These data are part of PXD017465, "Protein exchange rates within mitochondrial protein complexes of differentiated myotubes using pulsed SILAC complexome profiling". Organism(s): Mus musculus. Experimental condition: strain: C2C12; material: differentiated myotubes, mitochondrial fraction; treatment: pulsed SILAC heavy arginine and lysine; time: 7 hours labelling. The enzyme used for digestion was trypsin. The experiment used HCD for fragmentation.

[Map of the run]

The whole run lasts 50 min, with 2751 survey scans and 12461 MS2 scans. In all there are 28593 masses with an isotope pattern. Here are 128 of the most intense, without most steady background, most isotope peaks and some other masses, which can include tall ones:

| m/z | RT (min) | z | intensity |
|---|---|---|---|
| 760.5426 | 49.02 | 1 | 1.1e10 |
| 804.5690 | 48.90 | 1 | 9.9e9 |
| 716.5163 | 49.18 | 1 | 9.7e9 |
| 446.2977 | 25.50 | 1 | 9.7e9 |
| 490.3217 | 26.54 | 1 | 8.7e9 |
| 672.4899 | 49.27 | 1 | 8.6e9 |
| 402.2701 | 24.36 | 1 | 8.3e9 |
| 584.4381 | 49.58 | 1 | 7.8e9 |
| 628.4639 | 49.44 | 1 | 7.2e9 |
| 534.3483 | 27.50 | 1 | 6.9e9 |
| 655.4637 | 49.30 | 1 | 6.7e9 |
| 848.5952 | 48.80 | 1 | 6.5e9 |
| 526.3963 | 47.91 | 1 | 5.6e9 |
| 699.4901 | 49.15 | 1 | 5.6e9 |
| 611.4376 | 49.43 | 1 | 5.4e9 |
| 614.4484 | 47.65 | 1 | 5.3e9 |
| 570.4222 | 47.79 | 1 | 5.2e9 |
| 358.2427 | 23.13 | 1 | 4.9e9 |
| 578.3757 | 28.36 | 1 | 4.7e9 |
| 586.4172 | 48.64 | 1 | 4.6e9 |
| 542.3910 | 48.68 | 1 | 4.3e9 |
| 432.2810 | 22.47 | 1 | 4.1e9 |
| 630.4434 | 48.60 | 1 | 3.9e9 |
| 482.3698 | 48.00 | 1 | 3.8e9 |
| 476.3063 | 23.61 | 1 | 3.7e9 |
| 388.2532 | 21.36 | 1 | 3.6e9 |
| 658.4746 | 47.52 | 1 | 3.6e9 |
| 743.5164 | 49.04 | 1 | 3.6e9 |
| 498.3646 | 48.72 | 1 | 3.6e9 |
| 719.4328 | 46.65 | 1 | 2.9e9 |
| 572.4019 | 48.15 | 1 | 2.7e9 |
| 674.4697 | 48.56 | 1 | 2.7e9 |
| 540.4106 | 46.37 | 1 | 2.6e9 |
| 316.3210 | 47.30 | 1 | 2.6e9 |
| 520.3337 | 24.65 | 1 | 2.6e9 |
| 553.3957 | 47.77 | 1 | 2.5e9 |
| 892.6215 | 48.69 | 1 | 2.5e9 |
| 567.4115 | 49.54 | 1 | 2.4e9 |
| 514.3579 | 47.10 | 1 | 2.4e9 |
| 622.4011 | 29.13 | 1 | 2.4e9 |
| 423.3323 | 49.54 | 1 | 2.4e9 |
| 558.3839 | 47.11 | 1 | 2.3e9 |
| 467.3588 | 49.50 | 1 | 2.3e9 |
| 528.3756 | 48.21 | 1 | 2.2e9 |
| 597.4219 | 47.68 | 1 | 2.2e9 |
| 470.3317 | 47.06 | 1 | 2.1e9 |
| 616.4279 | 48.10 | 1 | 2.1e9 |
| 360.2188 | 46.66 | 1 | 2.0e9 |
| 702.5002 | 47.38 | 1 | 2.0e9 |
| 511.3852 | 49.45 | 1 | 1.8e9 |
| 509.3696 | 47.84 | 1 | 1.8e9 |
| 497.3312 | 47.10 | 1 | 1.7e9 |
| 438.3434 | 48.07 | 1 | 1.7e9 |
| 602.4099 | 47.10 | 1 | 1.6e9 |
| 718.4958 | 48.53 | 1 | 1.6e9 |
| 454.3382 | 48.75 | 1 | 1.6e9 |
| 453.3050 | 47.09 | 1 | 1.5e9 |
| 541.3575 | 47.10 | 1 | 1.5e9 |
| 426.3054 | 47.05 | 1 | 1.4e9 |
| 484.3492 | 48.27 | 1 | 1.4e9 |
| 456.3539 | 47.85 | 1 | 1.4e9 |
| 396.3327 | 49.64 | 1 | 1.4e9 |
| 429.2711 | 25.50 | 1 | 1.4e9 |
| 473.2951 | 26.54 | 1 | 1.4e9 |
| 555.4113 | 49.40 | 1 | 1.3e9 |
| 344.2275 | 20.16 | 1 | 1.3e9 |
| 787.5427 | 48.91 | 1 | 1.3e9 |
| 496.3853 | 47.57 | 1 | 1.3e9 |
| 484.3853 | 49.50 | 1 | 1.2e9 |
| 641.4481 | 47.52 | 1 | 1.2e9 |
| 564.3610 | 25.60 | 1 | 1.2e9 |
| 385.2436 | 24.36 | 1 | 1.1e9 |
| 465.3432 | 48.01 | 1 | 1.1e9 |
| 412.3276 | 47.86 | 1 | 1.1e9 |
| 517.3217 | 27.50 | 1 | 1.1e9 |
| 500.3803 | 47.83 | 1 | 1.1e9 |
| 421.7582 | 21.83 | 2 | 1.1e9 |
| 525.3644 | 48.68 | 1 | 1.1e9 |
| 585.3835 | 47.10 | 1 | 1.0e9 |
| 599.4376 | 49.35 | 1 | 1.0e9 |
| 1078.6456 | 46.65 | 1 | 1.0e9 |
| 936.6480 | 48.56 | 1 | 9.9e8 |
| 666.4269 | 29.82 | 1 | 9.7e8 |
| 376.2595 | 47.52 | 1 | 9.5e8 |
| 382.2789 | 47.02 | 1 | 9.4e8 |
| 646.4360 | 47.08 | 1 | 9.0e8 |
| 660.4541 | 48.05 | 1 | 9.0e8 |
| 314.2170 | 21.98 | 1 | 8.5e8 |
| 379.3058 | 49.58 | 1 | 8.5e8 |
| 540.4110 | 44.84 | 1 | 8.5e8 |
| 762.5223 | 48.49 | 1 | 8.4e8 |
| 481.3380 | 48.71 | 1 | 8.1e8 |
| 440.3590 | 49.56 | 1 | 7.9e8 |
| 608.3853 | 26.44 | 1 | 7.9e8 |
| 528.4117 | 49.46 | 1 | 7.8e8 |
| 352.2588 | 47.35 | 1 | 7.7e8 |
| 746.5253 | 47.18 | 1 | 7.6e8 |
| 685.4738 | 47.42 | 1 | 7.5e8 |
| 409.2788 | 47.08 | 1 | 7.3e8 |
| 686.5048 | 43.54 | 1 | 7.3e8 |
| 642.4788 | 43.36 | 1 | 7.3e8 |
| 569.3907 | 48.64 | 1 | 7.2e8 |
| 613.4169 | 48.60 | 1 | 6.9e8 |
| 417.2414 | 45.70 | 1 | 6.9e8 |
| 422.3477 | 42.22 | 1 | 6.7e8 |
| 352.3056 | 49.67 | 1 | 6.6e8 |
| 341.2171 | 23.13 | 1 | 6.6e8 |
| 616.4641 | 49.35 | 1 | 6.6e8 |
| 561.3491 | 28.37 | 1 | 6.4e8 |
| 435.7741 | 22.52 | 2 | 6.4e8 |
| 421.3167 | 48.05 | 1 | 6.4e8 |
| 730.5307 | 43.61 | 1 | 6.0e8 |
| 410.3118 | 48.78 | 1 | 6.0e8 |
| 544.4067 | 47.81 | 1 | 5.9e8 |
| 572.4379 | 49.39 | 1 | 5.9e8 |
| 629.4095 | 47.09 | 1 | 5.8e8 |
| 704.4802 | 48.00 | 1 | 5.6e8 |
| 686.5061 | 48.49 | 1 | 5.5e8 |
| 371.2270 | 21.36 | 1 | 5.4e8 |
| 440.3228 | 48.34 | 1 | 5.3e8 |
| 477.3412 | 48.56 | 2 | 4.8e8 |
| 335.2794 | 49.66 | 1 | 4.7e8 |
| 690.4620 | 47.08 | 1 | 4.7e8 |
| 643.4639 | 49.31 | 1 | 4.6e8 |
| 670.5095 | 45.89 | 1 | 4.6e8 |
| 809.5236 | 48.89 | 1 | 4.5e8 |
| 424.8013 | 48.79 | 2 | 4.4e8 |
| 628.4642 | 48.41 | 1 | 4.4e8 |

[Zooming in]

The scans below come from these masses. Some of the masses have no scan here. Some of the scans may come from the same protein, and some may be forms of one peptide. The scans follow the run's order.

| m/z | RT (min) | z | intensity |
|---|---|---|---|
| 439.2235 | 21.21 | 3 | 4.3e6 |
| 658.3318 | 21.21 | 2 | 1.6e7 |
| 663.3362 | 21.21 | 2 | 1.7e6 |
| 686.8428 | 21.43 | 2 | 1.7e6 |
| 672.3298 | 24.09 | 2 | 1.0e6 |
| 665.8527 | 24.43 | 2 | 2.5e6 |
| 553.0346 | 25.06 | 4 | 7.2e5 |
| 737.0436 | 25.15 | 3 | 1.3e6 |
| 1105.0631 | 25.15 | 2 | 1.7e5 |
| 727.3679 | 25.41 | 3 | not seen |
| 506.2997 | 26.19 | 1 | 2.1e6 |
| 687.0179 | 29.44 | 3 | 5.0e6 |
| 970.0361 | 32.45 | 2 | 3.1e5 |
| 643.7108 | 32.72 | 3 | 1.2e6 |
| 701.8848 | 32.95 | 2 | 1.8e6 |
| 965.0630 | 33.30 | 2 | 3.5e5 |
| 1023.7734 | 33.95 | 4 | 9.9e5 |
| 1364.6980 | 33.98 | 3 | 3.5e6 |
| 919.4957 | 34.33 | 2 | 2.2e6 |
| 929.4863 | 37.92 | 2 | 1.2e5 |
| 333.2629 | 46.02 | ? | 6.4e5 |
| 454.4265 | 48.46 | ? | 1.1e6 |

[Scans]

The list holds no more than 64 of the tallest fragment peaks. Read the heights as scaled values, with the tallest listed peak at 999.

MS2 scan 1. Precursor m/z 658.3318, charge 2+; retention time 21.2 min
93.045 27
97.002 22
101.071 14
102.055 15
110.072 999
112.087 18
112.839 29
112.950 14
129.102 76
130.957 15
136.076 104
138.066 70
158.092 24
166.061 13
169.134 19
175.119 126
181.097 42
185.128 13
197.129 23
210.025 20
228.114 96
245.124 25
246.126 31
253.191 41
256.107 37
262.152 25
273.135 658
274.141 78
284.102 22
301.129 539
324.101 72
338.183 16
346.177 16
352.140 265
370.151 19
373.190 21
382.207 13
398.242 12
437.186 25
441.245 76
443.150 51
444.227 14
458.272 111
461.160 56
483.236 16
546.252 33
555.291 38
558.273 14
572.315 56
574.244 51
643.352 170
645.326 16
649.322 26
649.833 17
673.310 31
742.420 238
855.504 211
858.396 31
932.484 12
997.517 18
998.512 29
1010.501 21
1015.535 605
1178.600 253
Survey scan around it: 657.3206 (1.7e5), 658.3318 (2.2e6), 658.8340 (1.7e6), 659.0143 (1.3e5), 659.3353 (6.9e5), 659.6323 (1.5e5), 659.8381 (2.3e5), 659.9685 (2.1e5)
Annotated peaks:
175.12: y1
262.15: y2
458.27: y4
572.32: y5
643.35: y6
742.42: y7
855.50: y8
1015.54: y9
1178.60: y10
301.13: b2
461.16: b3
574.24: b4
673.31: b5
858.40: b7
158.09: y1-17
245.12: y2-17
441.25: y4-17
555.29: y5-17
997.52: y9-18
998.51: y9-17
443.15: b3-18
273.14: a2
546.25: a4
649.32: p-18^2
169.13: int PV-28
197.13: int PV
324.10: int YC(cam)
373.19: int C(cam)IV
382.21: int VANP
398.24: int IVAN
437.19: int YC(cam)I
444.23: int C(cam)IVA
110.07: immonium H
112.09: immonium R-17
136.08: immonium Y
ID: HYC(cam)IVANPVSR [99%]

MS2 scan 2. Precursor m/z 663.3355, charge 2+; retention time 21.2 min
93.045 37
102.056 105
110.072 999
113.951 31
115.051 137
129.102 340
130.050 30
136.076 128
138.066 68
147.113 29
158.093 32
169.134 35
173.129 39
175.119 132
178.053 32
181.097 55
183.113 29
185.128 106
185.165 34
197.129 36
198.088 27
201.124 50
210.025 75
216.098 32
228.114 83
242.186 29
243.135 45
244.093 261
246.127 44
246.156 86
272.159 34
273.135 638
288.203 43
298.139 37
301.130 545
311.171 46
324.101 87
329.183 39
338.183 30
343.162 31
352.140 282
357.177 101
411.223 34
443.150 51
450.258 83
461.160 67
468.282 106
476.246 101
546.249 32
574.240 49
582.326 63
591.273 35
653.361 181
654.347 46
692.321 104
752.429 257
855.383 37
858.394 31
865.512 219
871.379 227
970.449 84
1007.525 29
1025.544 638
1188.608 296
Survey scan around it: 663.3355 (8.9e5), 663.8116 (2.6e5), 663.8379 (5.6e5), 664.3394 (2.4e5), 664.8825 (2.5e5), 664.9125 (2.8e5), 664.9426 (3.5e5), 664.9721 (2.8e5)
Relative to scan 1, the neutral mass is about 10.01 Da heavier. Recurring here: that scan's b2, b3, b4 and b7. Shifted by that mass: that scan's y1 to 185.13, y2 to 272.16, y4 to 468.28, y5 to 582.33, y6 to 653.36.
Annotated peaks:
185.13: y1
272.16: y2
468.28: y4
582.33: y5
653.36: y6
752.43: y7
865.51: y8
1025.54: y9
1188.61: y10
301.13: b2
461.16: b3
574.24: b4
858.39: b7
1007.53: y9-18
443.15: b3-18
273.14: a2
546.25: a4
169.13: int PV-28
197.13: int PV
311.17: int NPV
324.10: int YC(cam)
110.07: immonium H
136.08: immonium Y
ID: HYC(cam)IVANPVSR(+10) [99%]

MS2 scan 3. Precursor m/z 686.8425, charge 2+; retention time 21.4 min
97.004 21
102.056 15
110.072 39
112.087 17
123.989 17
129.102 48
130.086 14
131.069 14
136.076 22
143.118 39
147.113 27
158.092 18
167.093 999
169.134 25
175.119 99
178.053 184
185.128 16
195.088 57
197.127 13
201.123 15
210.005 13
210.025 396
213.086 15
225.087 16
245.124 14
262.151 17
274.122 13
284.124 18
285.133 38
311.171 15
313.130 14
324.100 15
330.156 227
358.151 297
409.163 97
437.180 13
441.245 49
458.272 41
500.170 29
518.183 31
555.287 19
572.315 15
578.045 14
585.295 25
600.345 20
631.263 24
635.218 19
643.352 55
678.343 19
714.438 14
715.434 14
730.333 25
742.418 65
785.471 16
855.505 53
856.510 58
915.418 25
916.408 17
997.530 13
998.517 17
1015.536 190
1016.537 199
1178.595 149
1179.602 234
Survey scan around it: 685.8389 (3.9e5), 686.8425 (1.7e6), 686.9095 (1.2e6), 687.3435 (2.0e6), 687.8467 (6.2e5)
Compared with scan 1, this peptide measures about 57.02 Da heavier. Recurring here: scan 1's y2, y4, y5, y6, y7, y8, y9 and y10. Shifted by that mass: scan 1's b2 to 358.15, b3 to 518.18, b4 to 631.26, b5 to 730.33, b7 to 915.42.
Annotated peaks:
175.12: y1
262.15: y2
458.27: y4
572.32: y5
643.35: y6
742.42: y7
855.51: y8
1015.54: y9
1178.60: y10
358.15: b2
518.18: b3
631.26: b4
730.33: b5
915.42: b7
158.09: y1-17
245.12: y2-17
441.25: y4-17
555.29: y5-17
997.53: y9-18
998.52: y9-17
500.17: b3-18
167.09: a1
330.16: a2
169.13: int PV-28
197.13: int PV
274.12: int C(cam)I
311.17: int NPV
324.10: int YC(cam)
110.07: immonium H
112.09: immonium R-17
136.08: immonium Y
856.51: y8+i
1016.54: y9+i
ID: H(cam)YC(cam)IVANPVSR [65%] or (cam)-HYC(cam)IVANPVSR [25%]
Localization is not certain.

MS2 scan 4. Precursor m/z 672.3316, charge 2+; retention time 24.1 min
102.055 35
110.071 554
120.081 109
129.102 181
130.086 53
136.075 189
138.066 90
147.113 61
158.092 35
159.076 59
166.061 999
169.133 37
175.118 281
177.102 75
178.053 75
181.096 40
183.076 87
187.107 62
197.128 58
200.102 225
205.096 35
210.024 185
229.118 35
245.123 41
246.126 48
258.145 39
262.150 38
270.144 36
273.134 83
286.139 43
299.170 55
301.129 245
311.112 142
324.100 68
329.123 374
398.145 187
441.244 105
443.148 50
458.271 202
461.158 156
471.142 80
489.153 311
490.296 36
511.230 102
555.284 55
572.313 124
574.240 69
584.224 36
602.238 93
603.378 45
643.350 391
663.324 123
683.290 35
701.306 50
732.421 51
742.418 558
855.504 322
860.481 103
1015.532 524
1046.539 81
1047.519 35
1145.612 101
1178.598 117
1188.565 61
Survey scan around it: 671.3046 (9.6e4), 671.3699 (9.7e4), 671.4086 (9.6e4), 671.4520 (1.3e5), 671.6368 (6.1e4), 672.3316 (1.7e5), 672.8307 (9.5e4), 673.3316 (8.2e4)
Against scan 1, this peptide measures about 28.00 Da heavier. The peaks in common include that scan's y2, y4, y5, y6, y7, y8, y9 and y10. Moved by the same mass: scan 1's b2 to 329.12, b3 to 489.15, b4 to 602.24, b5 to 701.31.
Annotated peaks:
175.12: y1
262.15: y2
458.27: y4
572.31: y5
643.35: y6
742.42: y7
855.50: y8
1015.53: y9
1178.60: y10
166.06: b1
329.12: b2
489.15: b3
602.24: b4
701.31: b5
158.09: y1-17
245.12: y2-17
441.24: y4-17
555.28: y5-17
311.11: b2-18
471.14: b3-18
584.22: b4-18
683.29: b5-18
138.07: a1
301.13: a2
461.16: a3
574.24: a4
663.32: p-18^2
169.13: int PV-28
187.11: int VS
197.13: int PV
324.10: int YC(cam)
110.07: immonium H
136.08: immonium Y
ID: (fo)-HYC(cam)IVANPVSR [90%]

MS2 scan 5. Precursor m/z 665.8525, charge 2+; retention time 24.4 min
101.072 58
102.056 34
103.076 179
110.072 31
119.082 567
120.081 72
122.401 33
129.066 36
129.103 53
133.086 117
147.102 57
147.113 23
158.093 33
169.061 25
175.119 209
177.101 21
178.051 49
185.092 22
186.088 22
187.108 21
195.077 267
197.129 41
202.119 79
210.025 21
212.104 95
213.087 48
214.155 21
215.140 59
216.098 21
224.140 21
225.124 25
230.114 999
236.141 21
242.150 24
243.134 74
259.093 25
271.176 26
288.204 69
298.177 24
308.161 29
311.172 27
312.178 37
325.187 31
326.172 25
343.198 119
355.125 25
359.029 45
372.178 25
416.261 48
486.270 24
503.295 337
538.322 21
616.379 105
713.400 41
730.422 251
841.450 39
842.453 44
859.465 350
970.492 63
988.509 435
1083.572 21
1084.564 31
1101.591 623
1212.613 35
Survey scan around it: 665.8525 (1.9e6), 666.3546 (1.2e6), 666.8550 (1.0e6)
Annotated peaks:
175.12: y1
288.20: y2
416.26: y3
503.30: y4
616.38: y5
730.42: y6
859.47: y7
988.51: y8
1101.59: y9
230.11: b2
343.20: b3
158.09: y1-17
271.18: y2-17
486.27: y4-17
713.40: y6-17
841.45: y7-18
970.49: y8-18
1083.57: y9-18
1084.56: y9-17
212.10: b2-18
213.09: b2-17
325.19: b3-18
326.17: b3-17
202.12: a2
214.16: int QL-28
215.14: int LE-28
216.10: int SQ
225.12: int LE-18
242.15: int QL
243.13: int LE
259.09: int EE
372.18: int LEE
101.07: immonium Q
102.06: immonium E
ID: TQLEENISQLR [99%]

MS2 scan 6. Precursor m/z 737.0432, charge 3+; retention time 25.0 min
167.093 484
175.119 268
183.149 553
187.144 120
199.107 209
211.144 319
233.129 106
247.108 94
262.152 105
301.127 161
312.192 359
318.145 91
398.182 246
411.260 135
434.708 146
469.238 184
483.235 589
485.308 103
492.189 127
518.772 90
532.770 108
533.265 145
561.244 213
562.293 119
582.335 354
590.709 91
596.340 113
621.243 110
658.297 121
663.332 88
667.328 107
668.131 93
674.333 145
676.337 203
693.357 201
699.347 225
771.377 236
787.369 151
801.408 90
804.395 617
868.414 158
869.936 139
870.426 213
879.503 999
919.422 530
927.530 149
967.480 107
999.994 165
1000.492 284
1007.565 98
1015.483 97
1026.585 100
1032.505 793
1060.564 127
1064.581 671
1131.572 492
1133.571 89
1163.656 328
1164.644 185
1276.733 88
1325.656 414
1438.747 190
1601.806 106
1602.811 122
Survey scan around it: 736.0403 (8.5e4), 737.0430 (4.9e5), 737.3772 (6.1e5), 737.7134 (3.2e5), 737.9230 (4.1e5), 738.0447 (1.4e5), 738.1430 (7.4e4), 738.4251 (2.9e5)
Annotated peaks:
175.12: y1
262.15: y2
562.29: y5
676.34: y6
804.40: y7
919.42: y8
1032.51: y9
1131.57: y10
1325.66: y11
663.33: y11^2
1438.75: y12
1601.81: y13
801.41: y13^2
869.94: y14^2
999.99: y16^2
699.35: y17^3
211.14: b2
771.38: b6
787.37: y7-17
1015.48: y9-17
183.15: a2
398.18: int PYH
561.24: int PYHY
658.30: int PPYHY
674.33: int PYHYI
868.41: int PYHYIH(cam)
1000.49: y16^2+i
1602.81: y13+i
ID: IPPYHYIH(cam)VLDQNSNVSR [90%]

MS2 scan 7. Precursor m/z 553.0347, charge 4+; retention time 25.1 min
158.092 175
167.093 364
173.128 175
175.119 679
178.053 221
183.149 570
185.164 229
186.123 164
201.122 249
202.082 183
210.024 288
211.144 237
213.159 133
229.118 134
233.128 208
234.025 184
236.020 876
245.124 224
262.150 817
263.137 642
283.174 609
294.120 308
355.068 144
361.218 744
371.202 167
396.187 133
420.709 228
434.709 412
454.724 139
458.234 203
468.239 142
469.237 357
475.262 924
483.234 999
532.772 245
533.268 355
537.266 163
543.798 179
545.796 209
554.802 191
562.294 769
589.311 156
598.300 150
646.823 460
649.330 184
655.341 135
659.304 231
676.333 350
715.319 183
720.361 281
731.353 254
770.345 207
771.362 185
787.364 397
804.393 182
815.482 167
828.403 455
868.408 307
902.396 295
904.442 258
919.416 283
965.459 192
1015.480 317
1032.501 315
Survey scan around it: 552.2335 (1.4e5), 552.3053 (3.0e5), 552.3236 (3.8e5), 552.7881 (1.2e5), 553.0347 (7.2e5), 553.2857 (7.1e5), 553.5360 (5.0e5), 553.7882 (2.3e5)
Annotated peaks:
175.12: y1
262.15: y2
361.22: y3
475.26: y4
562.29: y5
676.33: y6
804.39: y7
919.42: y8
1032.50: y9
828.40: b6
589.31: b9^2
158.09: y1-17
245.12: y2-17
458.23: y4-17
659.30: y6-17
787.36: y7-17
902.40: y8-17
1015.48: y9-17
ID: (cam)-IPPYHYIHVLDQNSNVSR [40%] or IPPYH(cam)YIHVLDQNSNVSR [25%]
Localization is not certain.

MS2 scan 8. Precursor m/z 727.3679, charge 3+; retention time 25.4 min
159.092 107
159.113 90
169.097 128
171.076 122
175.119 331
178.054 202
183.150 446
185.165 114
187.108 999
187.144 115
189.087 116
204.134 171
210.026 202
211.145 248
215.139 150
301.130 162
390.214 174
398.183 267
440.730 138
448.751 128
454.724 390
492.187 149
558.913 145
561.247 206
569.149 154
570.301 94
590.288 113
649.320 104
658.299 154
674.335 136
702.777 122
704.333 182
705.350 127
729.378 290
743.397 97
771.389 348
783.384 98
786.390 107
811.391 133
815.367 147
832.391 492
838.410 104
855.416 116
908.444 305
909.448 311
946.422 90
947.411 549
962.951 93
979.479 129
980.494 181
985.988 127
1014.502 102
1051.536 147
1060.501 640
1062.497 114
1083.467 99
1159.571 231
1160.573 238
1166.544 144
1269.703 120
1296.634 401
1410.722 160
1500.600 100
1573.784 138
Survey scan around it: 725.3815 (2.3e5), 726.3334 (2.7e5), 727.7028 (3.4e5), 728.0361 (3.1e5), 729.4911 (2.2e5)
Annotated peaks:
175.12: y1
590.29: y5
704.33: y6
832.39: y7
947.41: y8
1060.50: y9
1159.57: y10
1296.63: y11
705.35: y12^2
855.42: y14^2
211.15: b2
771.39: b6
815.37: y7-17
1573.78: b13-17
183.15: a2
398.18: int PYH
561.25: int PYHY
658.30: int PPYHY
811.39: int PYHYIH
1160.57: y10+i
ID: IPPYHYIHVLDQNSNVS(fo)R [45%] or IPPYHYIHVLDQNS(fo)NVSR [45%]
Localization is not certain.

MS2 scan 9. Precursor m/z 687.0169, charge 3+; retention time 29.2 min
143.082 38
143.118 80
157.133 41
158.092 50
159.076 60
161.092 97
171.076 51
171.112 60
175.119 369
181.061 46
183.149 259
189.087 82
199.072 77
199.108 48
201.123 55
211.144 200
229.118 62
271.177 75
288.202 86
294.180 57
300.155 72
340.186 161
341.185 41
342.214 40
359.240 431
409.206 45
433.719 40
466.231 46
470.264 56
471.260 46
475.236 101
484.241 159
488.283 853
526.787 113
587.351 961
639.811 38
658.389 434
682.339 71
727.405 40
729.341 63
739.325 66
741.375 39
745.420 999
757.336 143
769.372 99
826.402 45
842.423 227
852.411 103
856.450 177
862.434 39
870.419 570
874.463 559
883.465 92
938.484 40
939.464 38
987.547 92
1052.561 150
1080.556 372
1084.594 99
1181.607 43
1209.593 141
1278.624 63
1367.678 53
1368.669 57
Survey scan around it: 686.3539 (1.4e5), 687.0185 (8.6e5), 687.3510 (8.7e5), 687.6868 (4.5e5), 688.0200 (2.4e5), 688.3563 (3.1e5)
Annotated peaks: none made
ID: unknown

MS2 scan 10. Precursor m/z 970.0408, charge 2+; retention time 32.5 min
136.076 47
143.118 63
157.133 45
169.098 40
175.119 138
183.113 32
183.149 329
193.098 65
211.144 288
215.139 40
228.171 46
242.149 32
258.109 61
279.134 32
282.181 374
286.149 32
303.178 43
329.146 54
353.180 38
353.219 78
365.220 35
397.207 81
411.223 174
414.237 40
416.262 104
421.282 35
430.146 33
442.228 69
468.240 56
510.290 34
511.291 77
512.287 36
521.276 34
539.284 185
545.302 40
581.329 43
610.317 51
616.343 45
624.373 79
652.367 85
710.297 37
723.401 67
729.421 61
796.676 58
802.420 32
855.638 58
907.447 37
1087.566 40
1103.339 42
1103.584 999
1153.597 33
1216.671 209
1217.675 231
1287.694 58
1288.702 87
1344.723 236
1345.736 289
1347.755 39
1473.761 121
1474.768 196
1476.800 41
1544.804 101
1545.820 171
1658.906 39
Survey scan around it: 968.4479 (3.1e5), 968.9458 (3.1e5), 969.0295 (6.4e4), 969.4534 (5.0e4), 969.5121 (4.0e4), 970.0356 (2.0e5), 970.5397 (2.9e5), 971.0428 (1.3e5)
Annotated peaks:
175.12: y1
303.18: y2
416.26: y3
545.30: y4
616.34: y5
729.42: y6
1103.58: y9
1216.67: y10
1287.69: y11
1344.72: y12
1473.76: y13
1544.80: y14
282.18: b3
652.37: b7
723.40: b8
286.15: y2-17
157.13: a2
624.37: a7
169.10: int AP
183.15: int PL-28
211.14: int PL
242.15: int LQ
258.11: int AEG
329.15: int AEGA
353.22: int APLA
411.22: int PLAE
442.23: int AELQ
539.28: int PLAEGA
136.08: immonium Y
1217.68: y10+i
1288.70: y11+i
1345.74: y12+i
1474.77: y13+i
1545.82: y14+i
ID: IAPLAEGALPYNLAELQR [98%]

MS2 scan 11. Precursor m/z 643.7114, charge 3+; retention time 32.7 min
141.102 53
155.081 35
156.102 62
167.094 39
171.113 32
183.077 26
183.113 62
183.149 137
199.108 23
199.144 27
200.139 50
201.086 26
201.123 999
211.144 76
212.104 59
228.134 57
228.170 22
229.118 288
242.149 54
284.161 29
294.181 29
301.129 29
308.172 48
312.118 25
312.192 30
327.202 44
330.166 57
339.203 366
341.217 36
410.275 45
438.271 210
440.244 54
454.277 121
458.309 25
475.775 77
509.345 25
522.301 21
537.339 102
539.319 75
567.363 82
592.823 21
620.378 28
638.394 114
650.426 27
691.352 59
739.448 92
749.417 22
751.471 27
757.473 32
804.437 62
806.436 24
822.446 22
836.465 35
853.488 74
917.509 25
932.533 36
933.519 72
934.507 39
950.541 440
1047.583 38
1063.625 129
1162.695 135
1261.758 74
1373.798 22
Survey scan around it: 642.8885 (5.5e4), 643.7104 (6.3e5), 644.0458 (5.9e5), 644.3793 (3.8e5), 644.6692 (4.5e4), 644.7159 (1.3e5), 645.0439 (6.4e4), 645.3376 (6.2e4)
Annotated peaks:
454.28: y3
567.36: y4
638.39: y5
739.45: y6
853.49: y7
950.54: y8
475.78: y8^2
1063.63: y9
1162.70: y10
1261.76: y11
229.12: b2
330.17: b3
836.47: y7-17
932.53: y8-18
933.52: y8-17
749.42: b7-18
201.12: a2
171.11: int TP-28
183.15: int PL-28
199.11: int TP
199.14: int VV
200.14: int QV-28
211.14: int PL
212.10: int PN
228.13: int QV
242.15: int LQ
294.18: int ITP-18
308.17: int LH(cam)
312.19: int ITP
327.20: int QVV
339.20: int PLQ
341.22: int LQV
438.27: int PLQV
537.34: int PLQVV
650.43: int PLQVVL
691.35: int PNTALH(cam)
ID: DITPLQVVLPNTALH(cam)LK [70%]

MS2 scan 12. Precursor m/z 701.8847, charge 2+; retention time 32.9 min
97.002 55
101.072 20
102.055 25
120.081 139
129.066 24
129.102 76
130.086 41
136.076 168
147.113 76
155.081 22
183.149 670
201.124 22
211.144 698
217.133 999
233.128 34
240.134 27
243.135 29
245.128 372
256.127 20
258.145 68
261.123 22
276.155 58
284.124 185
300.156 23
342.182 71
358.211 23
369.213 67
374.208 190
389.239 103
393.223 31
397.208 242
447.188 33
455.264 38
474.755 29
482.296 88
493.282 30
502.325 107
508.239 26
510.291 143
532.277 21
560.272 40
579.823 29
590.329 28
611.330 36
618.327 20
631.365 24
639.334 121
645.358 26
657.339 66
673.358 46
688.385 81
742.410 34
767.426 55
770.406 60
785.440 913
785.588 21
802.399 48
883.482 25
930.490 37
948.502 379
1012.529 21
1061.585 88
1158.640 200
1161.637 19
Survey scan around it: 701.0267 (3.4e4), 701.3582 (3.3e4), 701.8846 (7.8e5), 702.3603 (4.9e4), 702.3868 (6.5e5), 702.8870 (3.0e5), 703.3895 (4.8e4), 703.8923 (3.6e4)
Annotated peaks:
147.11: y1
276.16: y2
389.24: y3
502.33: y4
631.37: y5
688.39: y6
785.44: y7
393.22: y7^2
948.50: y8
474.76: y8^2
1061.59: y9
1158.64: y10
579.82: y10^2
245.13: b2
342.18: b3
455.26: b4
618.33: b5
129.10: y1-18
130.09: y1-17
258.15: y2-18
767.43: y7-18
930.49: y8-18
217.13: a2
590.33: a5
155.08: int PG
183.15: int PL-28
211.14: int PL
233.13: int YP-28
243.14: int EL
261.12: int YP
284.12: int PGE
300.16: int GEL
358.21: int FPL
374.21: int PLY
397.21: int PGEL
447.19: int YPGE
510.29: int PGELL
639.33: int PGELLE
102.06: immonium E
120.08: immonium F
136.08: immonium Y
ID: PFPLYPGELLEK [99%]

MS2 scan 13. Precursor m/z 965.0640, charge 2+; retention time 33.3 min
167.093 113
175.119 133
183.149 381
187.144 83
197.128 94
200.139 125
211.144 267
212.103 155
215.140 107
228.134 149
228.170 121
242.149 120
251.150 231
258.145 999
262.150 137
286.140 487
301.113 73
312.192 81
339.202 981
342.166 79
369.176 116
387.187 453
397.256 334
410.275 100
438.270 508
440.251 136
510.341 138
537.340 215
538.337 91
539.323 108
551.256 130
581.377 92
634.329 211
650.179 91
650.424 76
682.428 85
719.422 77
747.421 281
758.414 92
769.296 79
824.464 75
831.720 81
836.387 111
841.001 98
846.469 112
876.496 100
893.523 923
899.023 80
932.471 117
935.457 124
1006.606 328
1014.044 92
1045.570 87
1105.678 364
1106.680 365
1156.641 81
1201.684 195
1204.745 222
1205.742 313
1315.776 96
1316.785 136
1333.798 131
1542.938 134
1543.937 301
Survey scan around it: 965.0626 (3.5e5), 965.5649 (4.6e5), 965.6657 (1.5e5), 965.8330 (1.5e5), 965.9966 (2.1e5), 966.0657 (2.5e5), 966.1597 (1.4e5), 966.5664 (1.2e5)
Annotated peaks:
397.26: y3
510.34: y4
581.38: y5
682.43: y6
893.52: y8
1006.61: y9
1105.68: y10
1204.75: y11
1542.94: y14
286.14: b2
387.19: b3
876.50: y8-17
1315.78: y12-17
369.18: b3-18
258.15: a2
312.19: int ITP
339.20: int PLQ
438.27: int PLQV
440.25: int TPLQ
537.34: int PLQVV
634.33: int PNTALH
650.42: int PLQVVL
1106.68: y10+i
1205.74: y11+i
1316.79: y12-17+i
ID: D(cam)ITPLQVVLPNTALHLK [50%] or (cam)-DITPLQVVLPNTALHLK [25%]
Localization is not certain.

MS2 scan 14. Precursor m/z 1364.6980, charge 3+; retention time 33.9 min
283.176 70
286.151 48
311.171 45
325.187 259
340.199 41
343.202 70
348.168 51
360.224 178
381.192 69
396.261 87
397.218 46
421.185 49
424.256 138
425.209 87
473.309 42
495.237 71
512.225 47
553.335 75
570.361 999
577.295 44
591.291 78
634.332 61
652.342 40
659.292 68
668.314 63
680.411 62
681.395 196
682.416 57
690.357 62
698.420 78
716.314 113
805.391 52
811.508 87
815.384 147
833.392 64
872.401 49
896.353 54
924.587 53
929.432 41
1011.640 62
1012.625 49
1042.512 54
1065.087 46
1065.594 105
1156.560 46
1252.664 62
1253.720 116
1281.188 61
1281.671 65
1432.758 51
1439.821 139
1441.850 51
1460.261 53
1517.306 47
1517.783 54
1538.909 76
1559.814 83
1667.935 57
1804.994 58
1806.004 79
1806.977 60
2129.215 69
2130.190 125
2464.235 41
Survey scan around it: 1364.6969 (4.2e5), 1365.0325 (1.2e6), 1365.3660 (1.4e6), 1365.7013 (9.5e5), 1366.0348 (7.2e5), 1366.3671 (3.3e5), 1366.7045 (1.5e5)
Annotated peaks:
360.22: y3
473.31: y4
570.36: y5
698.42: y6
811.51: y7
924.59: y8
1253.72: y11
1439.82: y13
1667.94: y15
1804.99: y16
1065.09: y20^2
833.39: b10
553.34: y5-17
681.40: y6-17
659.29: b8-18
716.31: b9-18
815.38: b10-18
872.40: b11-18
929.43: b12-18
1042.51: b13-18
1156.56: b15-18
311.17: int PGGV
325.19: int PLN
424.26: int PLNV
591.29: int PGGIHE
1065.59: y20^2+i
1806.00: y16+i
ID: FGGFGGPGGVGGLGGPGGFGPGGYPGGIHEVSVNQSLLQPLNVK [90%]

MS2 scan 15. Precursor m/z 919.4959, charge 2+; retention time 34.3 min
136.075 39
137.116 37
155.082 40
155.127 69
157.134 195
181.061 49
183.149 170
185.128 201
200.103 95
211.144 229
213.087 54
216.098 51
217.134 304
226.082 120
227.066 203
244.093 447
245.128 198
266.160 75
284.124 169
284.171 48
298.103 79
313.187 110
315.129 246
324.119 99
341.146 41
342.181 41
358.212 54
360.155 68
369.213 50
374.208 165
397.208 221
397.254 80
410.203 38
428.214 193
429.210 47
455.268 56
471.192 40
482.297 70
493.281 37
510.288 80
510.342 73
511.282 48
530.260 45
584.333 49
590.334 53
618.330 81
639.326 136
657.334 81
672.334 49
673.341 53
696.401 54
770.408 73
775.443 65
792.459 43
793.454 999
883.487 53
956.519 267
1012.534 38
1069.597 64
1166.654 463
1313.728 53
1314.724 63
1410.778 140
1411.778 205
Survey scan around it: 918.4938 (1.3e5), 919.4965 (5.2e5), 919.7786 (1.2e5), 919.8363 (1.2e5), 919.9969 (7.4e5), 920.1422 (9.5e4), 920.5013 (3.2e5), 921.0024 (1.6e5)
Annotated peaks:
155.13: y1
284.17: y2
397.25: y3
510.34: y4
696.40: y6
793.45: y7
956.52: y8
1069.60: y9
1166.65: y10
1313.73: y11
1410.78: y12
185.13: b2
313.19: b3
428.21: b4
672.33: b6
137.12: y1-18
266.16: y2-18
775.44: y7-18
410.20: b4-18
157.13: a2
155.08: int PG
183.15: int PL-28
200.10: int AQ
211.14: int PL
213.09: int DP
216.10: int QD-28
217.13: int PF-28
244.09: int QD
245.13: int PF
284.12: int PGE
315.13: int AQD
341.15: int QDP
342.18: int PFP
358.21: int FPL
360.16: int DPF
374.21: int PLY
397.21: int PGEL
455.27: int PFPL
618.33: int PFPLY
136.08: immonium Y
1314.72: y11+i
1411.78: y12+i
ID: LAQDPFPLYPGELLEK(+8) [99%]

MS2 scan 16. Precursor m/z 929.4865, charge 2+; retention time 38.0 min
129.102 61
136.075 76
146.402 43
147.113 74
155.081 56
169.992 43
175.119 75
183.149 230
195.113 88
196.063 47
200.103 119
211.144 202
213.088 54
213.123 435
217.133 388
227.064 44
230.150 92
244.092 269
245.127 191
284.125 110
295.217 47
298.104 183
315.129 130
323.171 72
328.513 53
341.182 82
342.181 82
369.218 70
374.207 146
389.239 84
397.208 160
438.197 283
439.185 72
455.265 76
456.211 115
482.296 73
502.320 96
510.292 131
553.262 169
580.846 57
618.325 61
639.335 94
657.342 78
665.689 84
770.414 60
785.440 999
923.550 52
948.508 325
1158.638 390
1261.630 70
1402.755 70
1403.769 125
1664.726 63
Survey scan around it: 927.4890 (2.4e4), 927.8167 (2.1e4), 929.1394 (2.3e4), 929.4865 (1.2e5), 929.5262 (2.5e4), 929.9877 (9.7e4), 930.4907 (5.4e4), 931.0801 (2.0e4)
Against scan 12, the neutral mass is about 455.20 Da heavier. Recurring here: scan 12's y1, y3, y4, y7, y8 and y10.
Annotated peaks:
147.11: y1
389.24: y3
502.32: y4
785.44: y7
948.51: y8
1158.64: y10
1402.76: y12
213.12: b2
341.18: b3
456.21: b4
553.26: b5
129.10: y1-18
195.11: b2-18
323.17: b3-18
438.20: b4-18
439.19: b4-17
155.08: int PG
183.15: int PL-28
200.10: int AQ
211.14: int PL
213.09: int DP
217.13: int PF-28
244.09: int QD
245.13: int PF
284.13: int PGE
315.13: int AQD
342.18: int PFP
374.21: int PLY
397.21: int PGEL
455.27: int PFPL
510.29: int PGELL
618.33: int PFPLY
639.34: int PGELLE
136.08: immonium Y
ID: (fo)-LAQDPFPLYPGELLEK [65%]

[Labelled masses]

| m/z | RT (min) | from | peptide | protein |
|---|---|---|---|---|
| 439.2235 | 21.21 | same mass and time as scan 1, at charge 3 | HYC(cam)IVANPVSR | Mvp |
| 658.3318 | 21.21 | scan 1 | HYC(cam)IVANPVSR | Mvp |
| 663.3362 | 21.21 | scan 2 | HYC(cam)IVANPVSR(+10) | Mvp |
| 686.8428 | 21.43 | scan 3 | H(cam)YC(cam)IVANPVSR (site uncertain) | Mvp |
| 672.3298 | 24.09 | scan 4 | (fo)-HYC(cam)IVANPVSR | Mvp |
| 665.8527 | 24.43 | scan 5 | TQLEENISQLR | Apoo |
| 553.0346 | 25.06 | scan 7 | (cam)-IPPYHYIHVLDQNSNVSR (only a guess) | Mvp, if the peptide is right |
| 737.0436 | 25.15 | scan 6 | IPPYHYIH(cam)VLDQNSNVSR | Mvp |
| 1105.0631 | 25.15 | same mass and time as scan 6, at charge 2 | IPPYHYIH(cam)VLDQNSNVSR | Mvp |
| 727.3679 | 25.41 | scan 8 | IPPYHYIHVLDQNSNVS(fo)R (site uncertain) | Mvp |
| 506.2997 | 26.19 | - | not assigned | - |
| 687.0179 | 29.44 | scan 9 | not assigned | - |
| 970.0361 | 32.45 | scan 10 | IAPLAEGALPYNLAELQR | Slc25a12 |
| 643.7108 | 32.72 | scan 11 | DITPLQVVLPNTALH(cam)LK (uncertain) | Mvp, if the peptide is right |
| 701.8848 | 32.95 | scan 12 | PFPLYPGELLEK | Mvp |
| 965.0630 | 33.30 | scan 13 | D(cam)ITPLQVVLPNTALHLK (only a guess) | Mvp, if the peptide is right |
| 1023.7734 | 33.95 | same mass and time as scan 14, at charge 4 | FGGFGGPGGVGGLGGPGGFGPGGYPGGIHEVSVNQSLLQPLNVK | - |
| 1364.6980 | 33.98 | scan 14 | FGGFGGPGGVGGLGGPGGFGPGGYPGGIHEVSVNQSLLQPLNVK | - |
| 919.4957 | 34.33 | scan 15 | LAQDPFPLYPGELLEK(+8) | Mvp |
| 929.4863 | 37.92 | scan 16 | (fo)-LAQDPFPLYPGELLEK (uncertain) | Mvp, if the peptide is right |
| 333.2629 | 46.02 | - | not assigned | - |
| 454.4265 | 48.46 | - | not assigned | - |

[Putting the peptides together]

- Scans 1, 2, 3, 4, 6, 8, 12 and 15: 4 peptides of Major vault protein (Mvp, Q9EQK5). These scans cover residues 10-27, 57-67 and 92-107 of its 861 residues. Scans 7, 11, 13 and 16 may belong here too.